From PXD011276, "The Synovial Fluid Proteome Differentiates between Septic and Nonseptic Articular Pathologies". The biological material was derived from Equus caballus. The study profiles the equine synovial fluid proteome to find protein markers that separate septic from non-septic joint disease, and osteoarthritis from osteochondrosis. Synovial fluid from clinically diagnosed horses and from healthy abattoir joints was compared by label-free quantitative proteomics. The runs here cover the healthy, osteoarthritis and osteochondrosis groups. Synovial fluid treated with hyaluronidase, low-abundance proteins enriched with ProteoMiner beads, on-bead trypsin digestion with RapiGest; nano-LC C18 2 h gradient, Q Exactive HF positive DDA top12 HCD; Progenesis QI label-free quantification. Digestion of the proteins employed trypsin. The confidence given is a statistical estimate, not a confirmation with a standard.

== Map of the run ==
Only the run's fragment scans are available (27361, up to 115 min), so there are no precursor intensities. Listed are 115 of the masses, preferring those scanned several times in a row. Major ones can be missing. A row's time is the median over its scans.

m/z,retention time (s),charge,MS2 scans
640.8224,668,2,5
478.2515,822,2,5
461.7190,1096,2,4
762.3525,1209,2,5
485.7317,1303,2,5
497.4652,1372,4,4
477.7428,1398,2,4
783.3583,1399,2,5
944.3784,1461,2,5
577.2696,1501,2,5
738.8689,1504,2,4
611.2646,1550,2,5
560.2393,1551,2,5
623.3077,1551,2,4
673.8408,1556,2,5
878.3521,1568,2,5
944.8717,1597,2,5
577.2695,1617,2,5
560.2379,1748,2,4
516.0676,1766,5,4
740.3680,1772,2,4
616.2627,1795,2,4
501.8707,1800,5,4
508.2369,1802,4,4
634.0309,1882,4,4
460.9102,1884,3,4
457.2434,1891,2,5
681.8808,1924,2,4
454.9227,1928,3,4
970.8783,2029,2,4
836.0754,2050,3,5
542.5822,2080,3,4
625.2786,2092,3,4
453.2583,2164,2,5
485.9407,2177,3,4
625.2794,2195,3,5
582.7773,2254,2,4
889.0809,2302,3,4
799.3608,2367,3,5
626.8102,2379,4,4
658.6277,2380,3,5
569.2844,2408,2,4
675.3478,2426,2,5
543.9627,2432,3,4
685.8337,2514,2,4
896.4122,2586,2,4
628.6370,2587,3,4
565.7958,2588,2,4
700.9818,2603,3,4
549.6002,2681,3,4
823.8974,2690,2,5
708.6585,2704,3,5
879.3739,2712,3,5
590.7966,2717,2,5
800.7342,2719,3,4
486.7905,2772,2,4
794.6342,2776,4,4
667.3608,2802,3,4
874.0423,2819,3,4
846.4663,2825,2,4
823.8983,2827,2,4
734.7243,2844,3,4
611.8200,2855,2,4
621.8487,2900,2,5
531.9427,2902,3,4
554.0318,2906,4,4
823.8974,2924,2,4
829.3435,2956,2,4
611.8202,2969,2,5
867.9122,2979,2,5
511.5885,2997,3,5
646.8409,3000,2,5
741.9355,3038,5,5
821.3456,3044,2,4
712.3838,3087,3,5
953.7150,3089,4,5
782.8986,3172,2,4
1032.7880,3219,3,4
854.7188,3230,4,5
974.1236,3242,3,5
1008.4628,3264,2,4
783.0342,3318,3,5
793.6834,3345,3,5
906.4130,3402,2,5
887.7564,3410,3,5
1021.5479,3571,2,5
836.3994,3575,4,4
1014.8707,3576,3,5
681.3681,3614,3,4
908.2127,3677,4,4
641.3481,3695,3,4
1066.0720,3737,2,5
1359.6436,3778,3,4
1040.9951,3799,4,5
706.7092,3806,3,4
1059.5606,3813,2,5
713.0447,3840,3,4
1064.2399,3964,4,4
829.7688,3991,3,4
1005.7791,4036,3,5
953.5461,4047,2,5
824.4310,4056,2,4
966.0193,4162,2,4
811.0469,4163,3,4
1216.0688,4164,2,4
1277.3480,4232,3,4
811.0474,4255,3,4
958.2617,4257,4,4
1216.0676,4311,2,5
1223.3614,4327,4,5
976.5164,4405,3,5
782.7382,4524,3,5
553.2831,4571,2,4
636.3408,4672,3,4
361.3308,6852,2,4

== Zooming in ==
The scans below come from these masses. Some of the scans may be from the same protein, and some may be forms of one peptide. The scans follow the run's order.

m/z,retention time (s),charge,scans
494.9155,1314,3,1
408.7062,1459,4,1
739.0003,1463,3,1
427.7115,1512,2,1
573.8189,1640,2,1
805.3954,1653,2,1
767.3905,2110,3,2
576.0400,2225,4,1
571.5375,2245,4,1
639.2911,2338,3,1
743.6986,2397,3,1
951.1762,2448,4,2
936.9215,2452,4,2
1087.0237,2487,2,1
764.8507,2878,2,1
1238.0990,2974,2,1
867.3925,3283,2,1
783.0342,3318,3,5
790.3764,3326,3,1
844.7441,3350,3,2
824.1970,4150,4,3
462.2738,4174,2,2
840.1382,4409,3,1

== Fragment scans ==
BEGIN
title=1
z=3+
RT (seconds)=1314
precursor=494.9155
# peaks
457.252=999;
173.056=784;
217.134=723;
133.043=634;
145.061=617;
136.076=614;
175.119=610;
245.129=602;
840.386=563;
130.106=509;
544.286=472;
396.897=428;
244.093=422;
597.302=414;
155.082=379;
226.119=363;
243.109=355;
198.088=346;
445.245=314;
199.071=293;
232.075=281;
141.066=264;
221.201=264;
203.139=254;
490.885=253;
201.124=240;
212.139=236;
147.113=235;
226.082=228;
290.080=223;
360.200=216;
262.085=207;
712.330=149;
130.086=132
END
First choice: GADVREPDVSPQGR 0.90
From: C-type mannose receptor 2 (MRC2, F6SEM5)
Peak identities: 175.119 is y1; 226.082 is b3-H2O; 244.093 is b3; 360.200 is y3; 457.252 is y4; 544.286 is y5; 840.386 is b8

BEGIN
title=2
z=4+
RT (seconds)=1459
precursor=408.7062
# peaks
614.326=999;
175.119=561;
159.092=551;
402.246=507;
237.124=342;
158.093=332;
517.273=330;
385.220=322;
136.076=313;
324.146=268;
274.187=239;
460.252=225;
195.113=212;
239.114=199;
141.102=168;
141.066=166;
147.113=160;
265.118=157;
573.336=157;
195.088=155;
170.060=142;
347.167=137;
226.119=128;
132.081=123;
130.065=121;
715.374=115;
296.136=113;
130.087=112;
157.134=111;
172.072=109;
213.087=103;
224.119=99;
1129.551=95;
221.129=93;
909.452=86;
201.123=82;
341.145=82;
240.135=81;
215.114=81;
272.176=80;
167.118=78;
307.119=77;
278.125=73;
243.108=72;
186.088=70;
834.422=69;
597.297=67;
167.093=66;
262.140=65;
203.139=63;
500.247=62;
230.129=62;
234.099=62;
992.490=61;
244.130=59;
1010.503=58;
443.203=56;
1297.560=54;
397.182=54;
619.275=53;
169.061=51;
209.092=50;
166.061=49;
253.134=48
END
First choice: NALWHTGHTPDQVR 0.99
From: Thrombospondin 3 (THBS3, F6S9T1)
Peak identities: 158.093 is a2; 159.092 is Imm-W; 167.093 is GH-CO internal; 169.061 is b2-NH3; 175.119 is y1; 186.088 is b2; 195.088 is GH internal; 213.087 is PD internal; 239.114 is HT internal; 274.187 is y2; 278.125 is HTG-H2O internal; 296.136 is HTG internal; 324.146 is WH internal; 341.145 is PDQ internal; 385.220 is y3-NH3; 397.182 is TGHT internal; 402.246 is y3; 500.247 is y4-NH3; 517.273 is y4; 597.297 is y5-NH3; 614.326 is y5; 715.374 is y6; 834.422 is y7-H2O; 909.452 is y8; 992.490 is y9-H2O; 1010.503 is y9; 1129.551 is y10-H2O
Another precursor seems to contribute: GGGALLGDR (2+, m/z 408.22): 172.072 is b3; 243.108 is b4; 347.167 is y3; 460.252 is y4; 573.336 is y5

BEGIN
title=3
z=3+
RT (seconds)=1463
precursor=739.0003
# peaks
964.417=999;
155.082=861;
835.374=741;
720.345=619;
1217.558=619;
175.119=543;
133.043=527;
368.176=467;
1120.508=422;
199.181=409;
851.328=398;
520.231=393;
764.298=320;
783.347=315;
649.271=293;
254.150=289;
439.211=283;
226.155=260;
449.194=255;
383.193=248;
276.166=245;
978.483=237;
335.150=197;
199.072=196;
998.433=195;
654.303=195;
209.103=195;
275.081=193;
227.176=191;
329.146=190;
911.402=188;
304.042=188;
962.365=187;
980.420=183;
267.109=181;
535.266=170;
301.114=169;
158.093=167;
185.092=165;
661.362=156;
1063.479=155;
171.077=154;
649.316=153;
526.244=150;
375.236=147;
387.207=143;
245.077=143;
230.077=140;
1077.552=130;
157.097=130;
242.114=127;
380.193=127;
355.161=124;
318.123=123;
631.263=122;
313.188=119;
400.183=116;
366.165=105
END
First choice: VMHASQEQSPGVEDANC(cam)VTR 0.99
From: Ceruloplasmin (CP, F6PQ46)
Peak identities: 133.043 is Imm-C(cam); 155.082 is PG internal; 157.097 is GV internal; 158.093 is y1-NH3; 175.119 is y1; 185.092 is SP internal; 209.103 is HA internal; 242.114 is SPG internal; 245.077 is ED internal; 254.150 is PGV internal; 275.081 is NC(cam) internal; 276.166 is y2; 301.114 is DAN internal; 368.176 is b3; 375.236 is y3; 383.193 is PGVE internal; 439.211 is b4; 526.244 is b5; 535.266 is y4; 654.303 is b6; 720.345 is y6; 783.347 is b7; 835.374 is y7; 911.402 is b8; 964.417 is y8; 980.420 is b9-H2O; 998.433 is b9; 1063.479 is y9; 1120.508 is y10; 1217.558 is y11

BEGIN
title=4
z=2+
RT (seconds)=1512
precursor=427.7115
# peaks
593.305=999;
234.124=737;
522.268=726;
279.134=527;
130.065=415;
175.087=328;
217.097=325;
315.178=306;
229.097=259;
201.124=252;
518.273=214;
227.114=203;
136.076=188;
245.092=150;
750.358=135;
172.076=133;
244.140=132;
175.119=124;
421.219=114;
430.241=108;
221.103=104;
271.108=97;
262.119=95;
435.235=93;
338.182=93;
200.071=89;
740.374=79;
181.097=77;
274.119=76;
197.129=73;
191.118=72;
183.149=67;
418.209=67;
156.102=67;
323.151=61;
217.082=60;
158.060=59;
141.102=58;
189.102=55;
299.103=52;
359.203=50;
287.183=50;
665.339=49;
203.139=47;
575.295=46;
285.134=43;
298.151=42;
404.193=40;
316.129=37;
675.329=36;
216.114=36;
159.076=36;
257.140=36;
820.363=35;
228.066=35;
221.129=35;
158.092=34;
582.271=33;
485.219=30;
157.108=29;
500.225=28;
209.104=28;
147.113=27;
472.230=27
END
First choice: NFASRPY 0.99
From: Ceruloplasmin (CP, F6PQ46)
Peak identities: 136.076 is Imm-Y; 159.076 is AS internal; 234.124 is a2; 244.140 is SR internal; 245.092 is b2-NH3; 262.119 is b2; 279.134 is y2; 315.178 is ASR internal; 316.129 is b3-NH3; 418.209 is y3-NH3; 435.235 is y3; 522.268 is y4; 575.295 is y5-H2O; 593.305 is y5; 740.374 is y6

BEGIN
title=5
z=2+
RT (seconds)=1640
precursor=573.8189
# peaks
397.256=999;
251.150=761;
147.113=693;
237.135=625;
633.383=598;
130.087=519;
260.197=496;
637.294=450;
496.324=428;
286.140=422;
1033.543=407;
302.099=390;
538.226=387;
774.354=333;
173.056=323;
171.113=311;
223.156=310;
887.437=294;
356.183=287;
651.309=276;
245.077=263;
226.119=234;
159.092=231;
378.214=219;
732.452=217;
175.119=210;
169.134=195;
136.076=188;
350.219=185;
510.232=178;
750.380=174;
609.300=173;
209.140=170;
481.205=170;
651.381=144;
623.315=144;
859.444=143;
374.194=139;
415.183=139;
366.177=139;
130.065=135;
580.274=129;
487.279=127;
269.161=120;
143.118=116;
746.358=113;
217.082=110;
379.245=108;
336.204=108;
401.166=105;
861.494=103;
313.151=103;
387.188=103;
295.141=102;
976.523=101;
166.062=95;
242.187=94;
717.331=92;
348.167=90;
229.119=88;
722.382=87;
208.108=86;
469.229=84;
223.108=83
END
First choice: IGDEVHVHLK 0.99
From: Ceruloplasmin (CP, F6PQ46)
Peak identities: 130.087 is y1-NH3; 143.118 is a2; 147.113 is y1; 171.113 is b2; 173.056 is GD internal; 209.140 is VH-CO internal; 217.082 is DE-CO internal; 223.156 is HL-CO internal; 229.119 is EV internal; 237.135 is VH internal; 242.187 is y2-H2O; 245.077 is DE internal; 251.150 is HL internal; 260.197 is y2; 286.140 is b3; 302.099 is GDE internal; 336.204 is VHV internal; 348.167 is EVH-H2O internal; 350.219 is VHL internal; 366.177 is EVH internal; 374.194 is HVH internal; 379.245 is y3-H2O; 387.188 is a4; 397.256 is y3; 401.166 is GDEV internal; 415.183 is b4; 481.205 is DEVH internal; 487.279 is HVHL internal; 496.324 is y4; 623.315 is a6; 633.383 is y5; 651.309 is b6; 722.382 is a7; 732.452 is y6; 750.380 is b7; 859.444 is a8; 861.494 is y7; 887.437 is b8; 976.523 is y8; 1033.543 is y9

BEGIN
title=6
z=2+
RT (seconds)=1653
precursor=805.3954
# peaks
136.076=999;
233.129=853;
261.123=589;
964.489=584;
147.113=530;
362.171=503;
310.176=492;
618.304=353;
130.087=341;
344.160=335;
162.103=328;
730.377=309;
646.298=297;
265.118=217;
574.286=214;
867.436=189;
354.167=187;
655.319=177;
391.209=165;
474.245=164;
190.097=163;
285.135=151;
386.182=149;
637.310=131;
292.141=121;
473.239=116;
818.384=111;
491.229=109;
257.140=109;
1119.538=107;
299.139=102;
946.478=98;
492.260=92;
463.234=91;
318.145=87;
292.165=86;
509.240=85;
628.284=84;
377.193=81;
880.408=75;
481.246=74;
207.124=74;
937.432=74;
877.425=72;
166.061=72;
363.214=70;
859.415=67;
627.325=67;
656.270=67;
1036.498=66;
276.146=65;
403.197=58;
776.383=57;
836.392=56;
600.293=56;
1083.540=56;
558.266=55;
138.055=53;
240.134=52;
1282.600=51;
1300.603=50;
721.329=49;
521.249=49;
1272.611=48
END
First choice: PYTFHPHGVTYYK 0.99
From: Ceruloplasmin (CP, F6PQ46)
Peak identities: 130.087 is y1-NH3; 136.076 is Imm-Y; 147.113 is y1; 233.129 is a2; 257.140 is FH-CO internal; 261.123 is b2; 265.118 is YT internal; 285.135 is FH internal; 292.141 is PHG internal; 292.165 is y2-H2O; 310.176 is y2; 344.160 is b3-H2O; 362.171 is b3; 386.182 is TFH internal; 391.209 is PHGV internal; 473.239 is y3; 481.246 is a4; 491.229 is b4-H2O; 509.240 is b4; 574.286 is y4; 618.304 is a5; 628.284 is b5-H2O; 646.298 is b5; 655.319 is PHGVTY internal; 730.377 is y6; 867.436 is y7; 880.408 is b7; 937.432 is b8; 946.478 is y8-H2O; 964.489 is y8; 1036.498 is b9; 1083.540 is y9-H2O; 1119.538 is b10-H2O; 1272.611 is a11; 1282.600 is b11-H2O; 1300.603 is b11

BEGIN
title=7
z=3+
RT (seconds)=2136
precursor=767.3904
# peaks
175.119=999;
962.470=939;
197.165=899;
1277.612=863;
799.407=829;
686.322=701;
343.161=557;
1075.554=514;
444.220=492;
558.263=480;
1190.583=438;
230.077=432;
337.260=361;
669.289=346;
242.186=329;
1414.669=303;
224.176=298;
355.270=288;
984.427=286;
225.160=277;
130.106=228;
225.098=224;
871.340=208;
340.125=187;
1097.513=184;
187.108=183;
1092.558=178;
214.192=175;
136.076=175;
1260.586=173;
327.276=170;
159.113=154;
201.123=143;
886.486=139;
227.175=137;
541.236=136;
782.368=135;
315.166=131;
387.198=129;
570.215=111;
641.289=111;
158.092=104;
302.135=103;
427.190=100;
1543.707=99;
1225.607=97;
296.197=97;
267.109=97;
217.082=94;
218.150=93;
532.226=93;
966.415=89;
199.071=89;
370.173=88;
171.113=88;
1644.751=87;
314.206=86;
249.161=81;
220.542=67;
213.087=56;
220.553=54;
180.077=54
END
First choice: KLISVDTEHSDIYLQNGPDR 0.99
From: Ceruloplasmin (CP, F6PQ46)
Peak identities: 136.076 is Imm-Y; 158.092 is y1-NH3; 159.113 is SV-CO internal; 175.119 is y1; 187.108 is SV internal; 199.071 is DT-H2O internal; 201.123 is IS internal; 213.087 is PD internal; 214.192 is a2; 217.082 is DT internal; 224.176 is b2-H2O; 225.098 is HS internal; 225.160 is b2-NH3; 227.175 is LI internal; 242.186 is b2; 267.109 is EH internal; 296.197 is LIS-H2O internal; 302.135 is SVD internal; 314.206 is LIS internal; 327.276 is a3; 337.260 is b3-H2O; 340.125 is HSD internal; 355.270 is b3; 370.173 is y3-NH3; 387.198 is y3; 427.190 is y4-NH3; 444.220 is y4; 541.236 is y5-NH3; 558.263 is y5; 669.289 is y6-NH3; 686.322 is y6; 799.407 is y7; 886.486 is b8; 962.470 is y8; 1075.554 is y9; 1190.583 is y10; 1225.607 is b11; 1260.586 is y11-NH3; 1277.612 is y11; 1414.669 is y12; 1543.707 is y13; 1644.751 is y14

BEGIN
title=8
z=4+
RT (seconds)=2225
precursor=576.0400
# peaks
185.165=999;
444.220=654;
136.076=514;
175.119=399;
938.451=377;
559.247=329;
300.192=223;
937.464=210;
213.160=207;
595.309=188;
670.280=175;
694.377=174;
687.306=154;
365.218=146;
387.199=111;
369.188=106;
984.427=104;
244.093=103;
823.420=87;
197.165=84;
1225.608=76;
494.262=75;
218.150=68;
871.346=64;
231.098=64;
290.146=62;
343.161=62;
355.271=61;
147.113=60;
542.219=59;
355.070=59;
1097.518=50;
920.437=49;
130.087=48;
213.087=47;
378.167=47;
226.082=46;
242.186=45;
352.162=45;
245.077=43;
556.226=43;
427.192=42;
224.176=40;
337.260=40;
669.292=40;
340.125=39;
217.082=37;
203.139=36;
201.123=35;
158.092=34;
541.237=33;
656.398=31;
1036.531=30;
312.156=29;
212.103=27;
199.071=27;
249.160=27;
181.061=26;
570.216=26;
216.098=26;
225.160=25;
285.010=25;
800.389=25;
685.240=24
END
Compared with scan 7, the neutral mass is about 0.98 Da heavier. Recurring here: that scan's b2, b3, b11, y1, y3 and y4. Moved by the same mass: scan 7's y5 to 559.247, y6 to 687.306, y7 to 800.389.
First choice: KLISVDTEHSDIYLQN(deam)GPDR 0.99
From: Ceruloplasmin (CP, F6PQ46)
Peak identities: 136.076 is Imm-Y; 158.092 is y1-NH3; 175.119 is y1; 199.071 is DT-H2O internal; 201.123 is IS internal; 213.087 is PD internal; 216.098 is QN(deam)-CO internal; 217.082 is DT internal; 224.176 is b2-H2O; 225.160 is b2-NH3; 231.098 is TE internal; 242.186 is b2; 244.093 is QN(deam) internal; 290.146 is y2; 300.192 is ISV internal; 337.260 is b3-H2O; 340.125 is HSD internal; 355.271 is b3; 369.188 is y3-H2O; 387.199 is y3; 427.192 is y4-NH3; 444.220 is y4; 541.237 is y5-H2O; 542.219 is y5-NH3; 559.247 is y5; 656.398 is b6; 669.292 is y6-H2O; 670.280 is y6-NH3; 687.306 is y6; 800.389 is y7; 1225.608 is b11

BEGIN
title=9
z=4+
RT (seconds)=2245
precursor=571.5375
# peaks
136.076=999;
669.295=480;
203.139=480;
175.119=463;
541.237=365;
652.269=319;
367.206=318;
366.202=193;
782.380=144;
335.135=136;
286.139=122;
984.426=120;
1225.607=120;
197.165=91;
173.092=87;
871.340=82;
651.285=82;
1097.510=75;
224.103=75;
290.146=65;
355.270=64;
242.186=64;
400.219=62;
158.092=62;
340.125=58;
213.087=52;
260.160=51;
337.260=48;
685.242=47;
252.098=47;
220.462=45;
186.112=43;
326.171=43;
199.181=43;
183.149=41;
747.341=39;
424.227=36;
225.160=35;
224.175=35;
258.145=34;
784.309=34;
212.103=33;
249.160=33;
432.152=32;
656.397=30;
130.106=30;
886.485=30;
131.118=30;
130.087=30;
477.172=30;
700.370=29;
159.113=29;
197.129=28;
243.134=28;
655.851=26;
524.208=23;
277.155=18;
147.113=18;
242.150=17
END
Compared with scan 7, this peptide measures about 17.03 Da lighter. The peaks in common include that scan's b2, b3, b8, b11 and y1. Shifted by that mass: that scan's y5 to 541.237, y6 to 669.295, y7 to 782.380.
First choice: KLISVDTEHSDIYLQN(-nh3)GPDR 0.70; else another sequence or form 0.30
From: Ceruloplasmin (CP, F6PQ46), if the peptide is right
Peak identities: 136.076 is Imm-Y; 158.092 is y1-NH3; 175.119 is y1; 213.087 is PD internal; 224.175 is b2-H2O; 225.160 is b2-NH3; 242.150 is LQ internal; 242.186 is b2; 249.160 is IY-CO internal; 252.098 is N(-nh3)GP internal; 277.155 is IY internal; 290.146 is y2; 337.260 is b3-H2O; 340.125 is HSD internal; 355.270 is b3; 524.208 is y5-NH3; 541.237 is y5; 651.285 is y6-H2O; 652.269 is y6-NH3; 656.397 is b6; 669.295 is y6; 782.380 is y7; 886.485 is b8; 1225.607 is b11

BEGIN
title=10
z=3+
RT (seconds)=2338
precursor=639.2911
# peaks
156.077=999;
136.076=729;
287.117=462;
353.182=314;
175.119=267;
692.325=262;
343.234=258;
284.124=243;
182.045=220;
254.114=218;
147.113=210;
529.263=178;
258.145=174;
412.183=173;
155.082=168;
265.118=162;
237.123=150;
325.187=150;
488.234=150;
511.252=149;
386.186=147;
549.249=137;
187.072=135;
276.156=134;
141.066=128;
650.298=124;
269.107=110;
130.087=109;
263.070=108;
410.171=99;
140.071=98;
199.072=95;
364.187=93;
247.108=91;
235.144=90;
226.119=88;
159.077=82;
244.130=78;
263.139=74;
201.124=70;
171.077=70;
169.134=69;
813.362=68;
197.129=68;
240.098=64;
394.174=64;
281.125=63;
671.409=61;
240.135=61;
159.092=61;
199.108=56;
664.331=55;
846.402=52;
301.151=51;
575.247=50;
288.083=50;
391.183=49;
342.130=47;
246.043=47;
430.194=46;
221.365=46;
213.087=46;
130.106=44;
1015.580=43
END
First choice: ADDKVYPGEQYTYVMH 0.99
From: Ceruloplasmin (CP, F6PQ46)
Peak identities: 136.076 is Imm-Y; 155.082 is PG internal; 156.077 is y1; 159.077 is a2; 187.072 is b2; 235.144 is VY-CO internal; 237.123 is YT-CO internal; 244.130 is DK internal; 247.108 is YT-H2O internal; 263.139 is VY internal; 265.118 is YT internal; 269.107 is y2-H2O; 284.124 is PGE internal; 287.117 is y2; 364.187 is TYV internal; 386.186 is y3; 412.183 is b4-H2O; 430.194 is b4; 511.252 is b5-H2O; 529.263 is b5; 549.249 is y4; 575.247 is PGEQY internal; 650.298 is y5; 664.331 is a6; 692.325 is b6; 813.362 is y6; 846.402 is b8

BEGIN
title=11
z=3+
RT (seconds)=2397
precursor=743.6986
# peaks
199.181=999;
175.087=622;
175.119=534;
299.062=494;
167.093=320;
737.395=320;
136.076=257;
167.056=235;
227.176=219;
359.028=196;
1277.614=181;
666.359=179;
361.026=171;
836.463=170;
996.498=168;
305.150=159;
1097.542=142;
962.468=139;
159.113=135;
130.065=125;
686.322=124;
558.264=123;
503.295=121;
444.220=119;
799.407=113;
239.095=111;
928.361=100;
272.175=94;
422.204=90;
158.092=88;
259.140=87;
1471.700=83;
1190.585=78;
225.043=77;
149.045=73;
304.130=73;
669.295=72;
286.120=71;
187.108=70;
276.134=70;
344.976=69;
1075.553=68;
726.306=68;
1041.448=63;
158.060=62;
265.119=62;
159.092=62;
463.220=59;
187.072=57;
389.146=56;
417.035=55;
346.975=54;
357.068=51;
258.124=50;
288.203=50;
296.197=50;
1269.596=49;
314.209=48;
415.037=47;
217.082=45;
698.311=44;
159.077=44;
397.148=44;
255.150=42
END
Compared with scan 7, the neutral mass is about 71.08 Da lighter. The peaks in common include that scan's y4, y5, y6, y7, y8, y9, y10 and y11.
First choice: LISVDTEH(cam)SDIYLQNGPDR 0.80; else another sequence or form 0.20
From: Ceruloplasmin (CP, F6PQ46), if the peptide is right
Peak identities: 136.076 is Imm-Y; 158.092 is y1-NH3; 175.119 is y1; 199.181 is a2; 227.176 is b2; 296.197 is b3-H2O; 314.209 is b3; 397.148 is H(cam)SD internal; 444.220 is y4; 558.264 is y5; 669.295 is y6-NH3; 686.322 is y6; 799.407 is y7; 962.468 is y8; 1075.553 is y9; 1190.585 is y10; 1277.614 is y11; 1471.700 is y12

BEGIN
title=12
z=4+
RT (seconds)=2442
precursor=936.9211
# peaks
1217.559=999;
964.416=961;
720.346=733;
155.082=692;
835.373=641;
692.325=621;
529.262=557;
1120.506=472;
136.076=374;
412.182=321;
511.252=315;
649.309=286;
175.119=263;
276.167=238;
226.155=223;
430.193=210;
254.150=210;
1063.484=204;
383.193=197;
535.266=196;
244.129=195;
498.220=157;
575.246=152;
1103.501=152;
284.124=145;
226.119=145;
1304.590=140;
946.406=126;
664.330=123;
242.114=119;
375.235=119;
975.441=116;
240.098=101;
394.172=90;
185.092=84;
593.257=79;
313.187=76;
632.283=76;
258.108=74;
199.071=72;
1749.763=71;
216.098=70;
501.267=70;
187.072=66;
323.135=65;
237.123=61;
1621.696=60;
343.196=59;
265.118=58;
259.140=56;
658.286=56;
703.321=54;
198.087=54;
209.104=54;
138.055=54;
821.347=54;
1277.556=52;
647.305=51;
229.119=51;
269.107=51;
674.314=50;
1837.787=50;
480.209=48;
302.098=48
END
Against scan 3, the neutral mass is about 1529.68 Da heavier. The peaks in common include that scan's y3, y4, y6, y7, y8, y9, y10 and y11.
First choice: ADDKVYPGEQYTYVMHASQEQSPGVEDANC(cam)VTR 0.99
From: Ceruloplasmin (CP, F6PQ46)
Peak identities: 136.076 is Imm-Y; 155.082 is PG internal; 175.119 is y1; 185.092 is SP internal; 187.072 is b2; 198.087 is SQ-H2O internal; 209.104 is HA internal; 216.098 is SQ internal; 229.119 is VE internal; 237.123 is YT-CO internal; 240.098 is EQ-H2O internal; 242.114 is SPG internal; 244.129 is DK internal; 254.150 is PGV internal; 258.108 is EQ internal; 259.140 is y2-NH3; 265.118 is YT internal; 269.107 is MH internal; 276.167 is y2; 284.124 is PGE internal; 302.098 is b3; 343.196 is DKV internal; 375.235 is y3; 383.193 is PGVE internal; 412.182 is b4-H2O; 430.193 is b4; 498.220 is PGVED internal; 501.267 is a5; 511.252 is b5-H2O; 529.262 is b5; 535.266 is y4; 575.246 is PGEQY internal; 632.283 is y5-NH3; 649.309 is y5; 664.330 is a6; 674.314 is b6-H2O; 692.325 is b6; 703.321 is y6-NH3; 720.346 is y6; 835.373 is y7; 946.406 is y8-H2O; 964.416 is y8; 975.441 is b9; 1063.484 is y9; 1103.501 is b10; 1120.506 is y10; 1217.559 is y11; 1304.590 is y12

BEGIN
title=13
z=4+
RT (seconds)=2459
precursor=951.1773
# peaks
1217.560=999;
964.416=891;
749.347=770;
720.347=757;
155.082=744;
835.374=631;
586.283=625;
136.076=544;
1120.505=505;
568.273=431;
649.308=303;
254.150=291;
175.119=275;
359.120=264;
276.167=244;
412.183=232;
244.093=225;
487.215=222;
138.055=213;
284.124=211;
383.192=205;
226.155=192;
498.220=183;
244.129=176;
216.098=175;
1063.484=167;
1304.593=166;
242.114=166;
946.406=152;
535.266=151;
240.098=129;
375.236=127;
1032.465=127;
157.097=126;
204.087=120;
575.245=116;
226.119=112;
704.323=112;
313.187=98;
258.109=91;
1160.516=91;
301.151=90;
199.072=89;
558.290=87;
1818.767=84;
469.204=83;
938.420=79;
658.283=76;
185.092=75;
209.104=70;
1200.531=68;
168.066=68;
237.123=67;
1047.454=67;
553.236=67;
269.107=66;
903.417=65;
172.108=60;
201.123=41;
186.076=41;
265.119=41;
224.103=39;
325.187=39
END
Relative to scan 12, the neutral mass is about 57.02 Da heavier. Recurring here: scan 12's y5, y6, y7, y8, y9, y10, y11 and y12. Moved by the same mass: that scan's b2 to 244.093, b3 to 359.120, b4 to 487.215, b5 to 586.283, b6 to 749.347.
First choice: (cam)-ADDKVYPGEQYTYVMHASQEQSPGVEDANC(cam)VTR 0.75; else another sequence or form 0.25
From: Ceruloplasmin (CP, F6PQ46), if the peptide is right
Peak identities: 136.076 is Imm-Y; 155.082 is PG internal; 157.097 is GV internal; 175.119 is y1; 185.092 is SP internal; 201.123 is VT internal; 209.104 is HA internal; 216.098 is a2; 224.103 is SPG-H2O internal; 237.123 is YT-CO internal; 240.098 is EQ-H2O internal; 242.114 is SPG internal; 244.093 is b2; 244.129 is DK internal; 254.150 is PGV internal; 258.109 is EQ internal; 265.119 is YT internal; 269.107 is MH internal; 276.167 is y2; 284.124 is PGE internal; 359.120 is b3; 375.236 is y3; 383.192 is PGVE internal; 412.183 is PGEQ internal; 469.204 is b4-H2O; 487.215 is b4; 498.220 is PGVED internal; 535.266 is y4; 558.290 is a5; 568.273 is b5-H2O; 575.245 is PGEQY internal; 586.283 is b5; 649.308 is y5; 720.347 is y6; 749.347 is b6; 835.374 is y7; 903.417 is b8; 946.406 is y8-H2O; 964.416 is y8; 1032.465 is b9; 1063.484 is y9; 1120.505 is y10; 1160.516 is b10; 1200.531 is y11-NH3; 1217.560 is y11; 1304.593 is y12

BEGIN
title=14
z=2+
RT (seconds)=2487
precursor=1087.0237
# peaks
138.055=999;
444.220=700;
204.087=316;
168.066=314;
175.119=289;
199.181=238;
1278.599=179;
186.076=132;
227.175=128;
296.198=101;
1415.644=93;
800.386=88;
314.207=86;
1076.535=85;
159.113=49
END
Compared with scan 8, the neutral mass is about 128.10 Da lighter. The peaks in common include scan 8's y1, y4 and y7. Shifted by that mass: scan 8's b3 to 227.175 (b2 here).
First choice: LISVDTEHSDIYLQN(deam)GPDR 0.90
From: Ceruloplasmin (CP, F6PQ46)
Peak identities: 175.119 is y1; 199.181 is a2; 227.175 is b2; 296.198 is b3-H2O; 314.207 is b3; 444.220 is y4; 800.386 is y7; 1076.535 is y9; 1278.599 is y11; 1415.644 is y12

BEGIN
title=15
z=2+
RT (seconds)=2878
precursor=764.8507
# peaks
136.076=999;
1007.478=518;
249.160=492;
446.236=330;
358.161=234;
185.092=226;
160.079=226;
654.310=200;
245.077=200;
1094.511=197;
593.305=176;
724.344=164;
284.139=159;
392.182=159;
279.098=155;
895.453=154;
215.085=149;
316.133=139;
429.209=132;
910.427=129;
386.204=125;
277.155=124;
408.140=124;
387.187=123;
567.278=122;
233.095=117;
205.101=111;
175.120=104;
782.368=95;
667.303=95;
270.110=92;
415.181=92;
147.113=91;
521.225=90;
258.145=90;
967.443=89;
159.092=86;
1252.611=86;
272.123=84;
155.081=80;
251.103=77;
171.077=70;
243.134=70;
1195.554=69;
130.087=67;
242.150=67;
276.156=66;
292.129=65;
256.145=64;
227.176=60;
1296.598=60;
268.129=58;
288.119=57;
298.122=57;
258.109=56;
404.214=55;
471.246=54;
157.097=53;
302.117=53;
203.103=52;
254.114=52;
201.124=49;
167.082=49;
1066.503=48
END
First choice: MTTTSPWMFPSSR 0.99
From: Phosphatidylcholine-sterol acyltransferase (LCAT, F6ZJP9)
Peak identities: 159.092 is Imm-W; 175.120 is y1; 205.101 is a2; 215.085 is b2-H2O; 233.095 is b2; 254.114 is PSS-H2O internal; 272.123 is PSS internal; 316.133 is b3-H2O; 387.187 is TTSP internal; 415.181 is PWM internal; 429.209 is y4-NH3; 446.236 is y4; 593.305 is y5; 724.344 is y6; 910.427 is y7; 1007.478 is y8; 1094.511 is y9; 1195.554 is y10; 1296.598 is y11
Another precursor seems to contribute: LYDELLQSYQEK (2+, m/z 764.88): 147.113 is y1; 276.156 is y2; 277.155 is b2; 392.182 is b3; 404.214 is y3; 521.225 is b4; 567.278 is y4; 654.310 is y5; 782.368 is y6; 895.453 is y7; 1252.611 is y10

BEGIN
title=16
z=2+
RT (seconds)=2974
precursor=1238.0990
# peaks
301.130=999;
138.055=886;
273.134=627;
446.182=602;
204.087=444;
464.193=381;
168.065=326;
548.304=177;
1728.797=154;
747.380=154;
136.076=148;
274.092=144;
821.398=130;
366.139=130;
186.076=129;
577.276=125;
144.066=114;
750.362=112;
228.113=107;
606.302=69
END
First choice: HYYIGIIETTWNYASDSGEKK 0.90
From: Ceruloplasmin (CP, F6PQ46)
Peak identities: 136.076 is Imm-Y; 273.134 is a2; 301.130 is b2; 446.182 is b3-H2O; 464.193 is b3; 548.304 is y5; 577.276 is b4; 747.380 is b6; 750.362 is y7; 821.398 is y8; 1728.797 is y15

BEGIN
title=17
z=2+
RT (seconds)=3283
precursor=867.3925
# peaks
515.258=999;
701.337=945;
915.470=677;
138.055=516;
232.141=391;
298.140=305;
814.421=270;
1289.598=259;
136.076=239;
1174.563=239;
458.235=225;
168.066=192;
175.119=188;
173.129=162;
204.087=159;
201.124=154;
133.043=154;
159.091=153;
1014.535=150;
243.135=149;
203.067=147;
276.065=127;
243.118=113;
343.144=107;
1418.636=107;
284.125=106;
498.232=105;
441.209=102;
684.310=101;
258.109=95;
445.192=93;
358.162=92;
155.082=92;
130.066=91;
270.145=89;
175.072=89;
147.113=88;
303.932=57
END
First choice: DSLEDC(cam)VTIWGPEGR 0.99
From: C-type mannose receptor 2 (MRC2, F6SEM5)
Peak identities: 133.043 is Imm-C(cam); 155.082 is GP internal; 159.091 is Imm-W; 173.129 is SL-CO internal; 175.072 is a2; 175.119 is y1; 201.124 is SL internal; 203.067 is b2; 232.141 is y2; 243.135 is LE internal; 276.065 is DC(cam) internal; 284.125 is GPE internal; 298.140 is b3-H2O; 358.162 is LED internal; 441.209 is y4-NH3; 445.192 is b4; 458.235 is y4; 498.232 is y5-NH3; 515.258 is y5; 684.310 is y6-NH3; 701.337 is y6; 814.421 is y7; 915.470 is y8; 1014.535 is y9; 1174.563 is y10; 1289.598 is y11; 1418.636 is y12

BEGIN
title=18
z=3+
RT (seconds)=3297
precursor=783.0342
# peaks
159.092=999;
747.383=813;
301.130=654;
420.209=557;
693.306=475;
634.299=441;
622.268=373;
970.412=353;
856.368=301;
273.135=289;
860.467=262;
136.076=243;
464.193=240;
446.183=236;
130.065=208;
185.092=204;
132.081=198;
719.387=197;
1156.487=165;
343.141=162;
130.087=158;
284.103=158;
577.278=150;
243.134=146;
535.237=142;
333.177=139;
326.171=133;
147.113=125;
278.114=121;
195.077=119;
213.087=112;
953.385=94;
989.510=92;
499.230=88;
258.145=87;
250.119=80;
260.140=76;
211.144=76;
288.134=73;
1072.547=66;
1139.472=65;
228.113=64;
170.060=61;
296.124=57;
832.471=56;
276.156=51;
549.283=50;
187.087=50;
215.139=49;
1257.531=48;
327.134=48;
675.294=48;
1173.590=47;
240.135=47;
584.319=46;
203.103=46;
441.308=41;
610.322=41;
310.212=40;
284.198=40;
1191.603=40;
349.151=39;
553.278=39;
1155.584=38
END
Compared with scan 16, this peptide measures about 128.10 Da lighter. Shared peaks include scan 16's b2, b3, b4 and b6. Shifted by that mass: that scan's y5 to 420.209 (y4 here), y7 to 622.268 (y6 here), y8 to 693.306 (y7 here).
First choice: HYYIGIIETTWNYASDSGEK 0.99
From: Ceruloplasmin (CP, F6PQ46)
Peak identities: 130.087 is y1-NH3; 136.076 is Imm-Y; 147.113 is y1; 159.092 is Imm-W; 185.092 is TT-H2O internal; 203.103 is TT internal; 215.139 is IE-CO internal; 243.134 is IE internal; 250.119 is NY-CO internal; 258.145 is y2-H2O; 260.140 is TW-CO internal; 273.135 is a2; 276.156 is y2; 278.114 is NY internal; 284.198 is IGI internal; 288.134 is TW internal; 301.130 is b2; 327.134 is YY internal; 333.177 is y3; 349.151 is NYA internal; 420.209 is y4; 446.183 is b3-H2O; 464.193 is b3; 535.237 is y5; 549.283 is a4; 577.278 is b4; 622.268 is y6; 634.299 is b5; 675.294 is y7-H2O; 693.306 is y7; 719.387 is a6; 747.383 is b6; 832.471 is a7; 856.368 is y8; 860.467 is b7; 953.385 is y9-NH3; 970.412 is y9; 989.510 is b8; 1072.547 is b9-H2O; 1139.472 is y10-NH3; 1156.487 is y10; 1173.590 is b10-H2O; 1191.603 is b10; 1257.531 is y11

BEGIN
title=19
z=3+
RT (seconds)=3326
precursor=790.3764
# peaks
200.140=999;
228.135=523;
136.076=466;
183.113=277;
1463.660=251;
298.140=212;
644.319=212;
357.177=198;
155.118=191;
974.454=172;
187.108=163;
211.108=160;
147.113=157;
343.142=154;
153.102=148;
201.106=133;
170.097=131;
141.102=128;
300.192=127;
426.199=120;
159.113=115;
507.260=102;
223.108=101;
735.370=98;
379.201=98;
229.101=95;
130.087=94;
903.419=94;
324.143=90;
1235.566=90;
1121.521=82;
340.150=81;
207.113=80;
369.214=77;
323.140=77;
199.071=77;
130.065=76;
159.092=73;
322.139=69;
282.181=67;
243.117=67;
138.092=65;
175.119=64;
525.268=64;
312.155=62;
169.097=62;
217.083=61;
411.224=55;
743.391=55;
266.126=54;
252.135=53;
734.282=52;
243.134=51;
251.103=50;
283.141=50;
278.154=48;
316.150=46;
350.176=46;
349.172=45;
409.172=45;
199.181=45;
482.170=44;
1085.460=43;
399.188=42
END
First choice: NLESVLSYPMNFAC(cam)VHQTMK 0.99
From: Serpin family G member 1 (SERPING1, F7CZW9)
Peak identities: 130.087 is y1-NH3; 136.076 is Imm-Y; 147.113 is y1; 159.113 is SV-CO internal; 169.097 is SV-H2O internal; 187.108 is SV internal; 199.071 is ES-H2O internal; 200.140 is a2; 201.106 is PM-CO internal; 211.108 is b2-NH3; 217.083 is ES internal; 223.108 is SY-CO internal; 228.135 is b2; 229.101 is PM internal; 243.134 is LE internal; 251.103 is SY internal; 266.126 is HQ internal; 278.154 is y2; 282.181 is SVL-H2O internal; 298.140 is ESV-H2O internal; 300.192 is SVL internal; 316.150 is ESV internal; 340.150 is b3-NH3; 343.142 is PMN internal; 357.177 is b3; 379.201 is y3; 426.199 is b4-H2O; 507.260 is y4; 525.268 is b5-H2O; 644.319 is y5; 743.391 is b7; 903.419 is y7; 974.454 is y8; 1121.521 is y9; 1235.566 is y10; 1463.660 is y12

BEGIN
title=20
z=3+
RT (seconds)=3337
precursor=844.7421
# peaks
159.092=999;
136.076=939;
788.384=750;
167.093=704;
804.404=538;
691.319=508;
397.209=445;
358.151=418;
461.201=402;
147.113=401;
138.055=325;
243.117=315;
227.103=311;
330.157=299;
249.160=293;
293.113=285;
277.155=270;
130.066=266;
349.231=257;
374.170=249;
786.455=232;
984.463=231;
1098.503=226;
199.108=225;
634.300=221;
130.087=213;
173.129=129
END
First choice: (cam)-HYYIGIIETTWNYASDSGEKK 0.25; else H(cam)YYIGIIETTWNYASDSGEKK 0.10; else another sequence or form 0.65
Same sequence; the site is what is uncertain.
From: Ceruloplasmin (CP, F6PQ46), if the peptide is right
Peak identities (top candidate): 130.087 is y1-NH3; 136.076 is Imm-Y; 147.113 is y1; 159.092 is Imm-W; 167.093 is a1; 249.160 is YI-CO internal; 277.155 is YI internal; 330.157 is a2; 358.151 is b2; 634.300 is b4; 691.319 is b5; 804.404 is b6; 984.463 is y9; 1098.503 is y10

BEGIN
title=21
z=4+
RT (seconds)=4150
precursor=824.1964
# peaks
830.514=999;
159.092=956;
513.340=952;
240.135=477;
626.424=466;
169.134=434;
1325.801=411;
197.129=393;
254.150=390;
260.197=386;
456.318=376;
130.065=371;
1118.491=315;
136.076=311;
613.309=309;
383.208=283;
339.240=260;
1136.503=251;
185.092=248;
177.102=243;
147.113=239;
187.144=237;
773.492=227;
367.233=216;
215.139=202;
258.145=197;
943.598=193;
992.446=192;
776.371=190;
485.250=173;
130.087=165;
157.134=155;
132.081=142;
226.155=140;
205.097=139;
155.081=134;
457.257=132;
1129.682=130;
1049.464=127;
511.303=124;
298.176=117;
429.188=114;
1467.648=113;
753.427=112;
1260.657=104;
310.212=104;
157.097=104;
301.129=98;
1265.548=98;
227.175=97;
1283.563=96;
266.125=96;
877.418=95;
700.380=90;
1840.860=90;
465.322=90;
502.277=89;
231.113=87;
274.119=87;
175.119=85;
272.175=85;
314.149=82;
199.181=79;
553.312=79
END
First choice: ALYHQYTDGSFTTILEKPVWLGFLGPVIK 0.99
From: Ceruloplasmin (CP, F6PQ46)
Peak identities: 130.087 is y1-NH3; 136.076 is Imm-Y; 147.113 is y1; 155.081 is GP internal; 157.134 is a2; 159.092 is Imm-W; 169.134 is PV-CO internal; 177.102 is GF-CO internal; 187.144 is TI-CO internal; 197.129 is PV internal; 199.181 is IL-CO internal; 205.097 is GF internal; 215.139 is TI internal; 226.155 is KP internal; 227.175 is IL internal; 240.135 is EK-H2O internal; 254.150 is GPV internal; 258.145 is EK internal; 260.197 is y2; 266.125 is HQ internal; 301.129 is YH internal; 310.212 is PVI internal; 367.233 is LGPV internal; 383.208 is PVW internal; 429.188 is YHQ internal; 456.318 is y4; 457.257 is a4; 485.250 is b4; 511.303 is KPVW internal; 513.340 is y5; 553.312 is PVWLG internal; 613.309 is b5; 626.424 is y6; 700.380 is PVWLGF internal; 773.492 is y7; 776.371 is b6; 830.514 is y8; 877.418 is b7; 943.598 is y9; 992.446 is b8; 1049.464 is b9; 1118.491 is b10-H2O; 1129.682 is y10; 1136.503 is b10; 1265.548 is b11-H2O; 1283.563 is b11; 1325.801 is y12; 1467.648 is b13-H2O; 1840.860 is b16

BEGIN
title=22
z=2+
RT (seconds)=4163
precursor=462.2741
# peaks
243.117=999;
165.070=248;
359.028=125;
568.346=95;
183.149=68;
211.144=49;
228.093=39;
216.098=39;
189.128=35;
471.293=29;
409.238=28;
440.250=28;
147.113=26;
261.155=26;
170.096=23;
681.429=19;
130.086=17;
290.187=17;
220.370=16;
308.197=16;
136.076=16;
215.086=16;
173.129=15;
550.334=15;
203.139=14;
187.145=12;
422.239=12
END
First choice: LPYKM(ox)KK 0.70; else another sequence or form 0.30
From: Uncharacterized protein (A0A9L0TLK6), if the peptide is right
Peak identities: 130.086 is y1-NH3; 136.076 is Imm-Y; 147.113 is y1; 183.149 is a2; 211.144 is b2; 422.239 is y3; 550.334 is y4

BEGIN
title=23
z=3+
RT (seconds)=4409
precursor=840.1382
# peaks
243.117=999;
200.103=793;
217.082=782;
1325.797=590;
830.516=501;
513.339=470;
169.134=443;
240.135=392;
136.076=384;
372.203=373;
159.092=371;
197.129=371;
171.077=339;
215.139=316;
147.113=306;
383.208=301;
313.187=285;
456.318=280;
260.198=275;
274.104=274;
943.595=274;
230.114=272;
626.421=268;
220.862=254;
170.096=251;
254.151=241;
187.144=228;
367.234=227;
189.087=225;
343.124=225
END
Relative to scan 21, this peptide measures about 775.36 Da lighter. The peaks in common include scan 21's y1, y2, y4, y5, y6, y8, y9 and y12. Moved by the same mass: scan 21's b8 to 217.082 (b2 here), b9 to 274.104 (b3 here).
First choice: TDGSFTTILEKPVWLGFLGPVIK 0.90
From: Ceruloplasmin (CP, F6PQ46)
Peak identities: 147.113 is y1; 159.092 is Imm-W; 169.134 is PV-CO internal; 187.144 is TI-CO internal; 189.087 is a2; 197.129 is PV internal; 215.139 is TI internal; 217.082 is b2; 254.151 is GPV internal; 260.198 is y2; 274.104 is b3; 343.124 is b4-H2O; 367.234 is LGPV internal; 383.208 is PVW internal; 456.318 is y4; 513.339 is y5; 626.421 is y6; 830.516 is y8; 943.595 is y9; 1325.797 is y12

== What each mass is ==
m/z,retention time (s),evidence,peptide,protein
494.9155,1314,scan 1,GADVREPDVSPQGR,MRC2
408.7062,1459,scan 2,NALWHTGHTPDQVR,THBS3
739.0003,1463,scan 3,VMHASQEQSPGVEDANC(cam)VTR,Ceruloplasmin (F6PQ46)
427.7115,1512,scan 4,NFASRPY,Ceruloplasmin (F6PQ46)
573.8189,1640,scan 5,IGDEVHVHLK,Ceruloplasmin (F6PQ46)
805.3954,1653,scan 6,PYTFHPHGVTYYK,Ceruloplasmin (F6PQ46)
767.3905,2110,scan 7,KLISVDTEHSDIYLQNGPDR,Ceruloplasmin (F6PQ46)
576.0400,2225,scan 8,KLISVDTEHSDIYLQN(deam)GPDR,Ceruloplasmin (F6PQ46)
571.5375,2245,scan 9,KLISVDTEHSDIYLQN(-nh3)GPDR (uncertain),"Ceruloplasmin (F6PQ46), if the peptide is right"
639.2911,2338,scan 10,ADDKVYPGEQYTYVMH,Ceruloplasmin (F6PQ46)
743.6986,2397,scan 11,LISVDTEH(cam)SDIYLQNGPDR (uncertain),"Ceruloplasmin (F6PQ46), if the peptide is right"
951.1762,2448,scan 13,(cam)-ADDKVYPGEQYTYVMHASQEQSPGVEDANC(cam)VTR (uncertain),"Ceruloplasmin (F6PQ46), if the peptide is right"
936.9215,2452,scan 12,ADDKVYPGEQYTYVMHASQEQSPGVEDANC(cam)VTR,Ceruloplasmin (F6PQ46)
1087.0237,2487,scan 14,LISVDTEHSDIYLQN(deam)GPDR,Ceruloplasmin (F6PQ46)
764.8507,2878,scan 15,MTTTSPWMFPSSR,LCAT
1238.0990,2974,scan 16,HYYIGIIETTWNYASDSGEKK,Ceruloplasmin (F6PQ46)
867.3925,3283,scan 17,DSLEDC(cam)VTIWGPEGR,MRC2
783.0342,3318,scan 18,HYYIGIIETTWNYASDSGEK,Ceruloplasmin (F6PQ46)
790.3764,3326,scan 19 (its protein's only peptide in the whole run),NLESVLSYPMNFAC(cam)VHQTMK,SERPING1 (rests on one peptide)
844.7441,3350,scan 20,(cam)-HYYIGIIETTWNYASDSGEKK (only a guess),"Ceruloplasmin (F6PQ46), if the peptide is right"
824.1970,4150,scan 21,ALYHQYTDGSFTTILEKPVWLGFLGPVIK,Ceruloplasmin (F6PQ46)
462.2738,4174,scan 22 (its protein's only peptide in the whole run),LPYKM(ox)KK (uncertain),"Uncharacterized protein (A0A9L0TLK6), if the peptide is right (rests on one peptide)"
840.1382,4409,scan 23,TDGSFTTILEKPVWLGFLGPVIK,Ceruloplasmin (F6PQ46)

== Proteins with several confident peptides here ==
- Scans 1 and 17: 2 peptides of C-type mannose receptor 2 (MRC2, F6SEM5). These scans cover residues 445-459 and 782-795 of its 1456 residues.
- Scans 3, 4, 5, 6, 7, 8, 10, 12, 14, 16, 18, 21 and 23: 12 peptides of Ceruloplasmin (CP, F6PQ46). These scans cover residues 22-61, 69-97, 100-127 and 144-176 of its 1066 residues. Scans 9, 11, 13 and 20 may belong here too.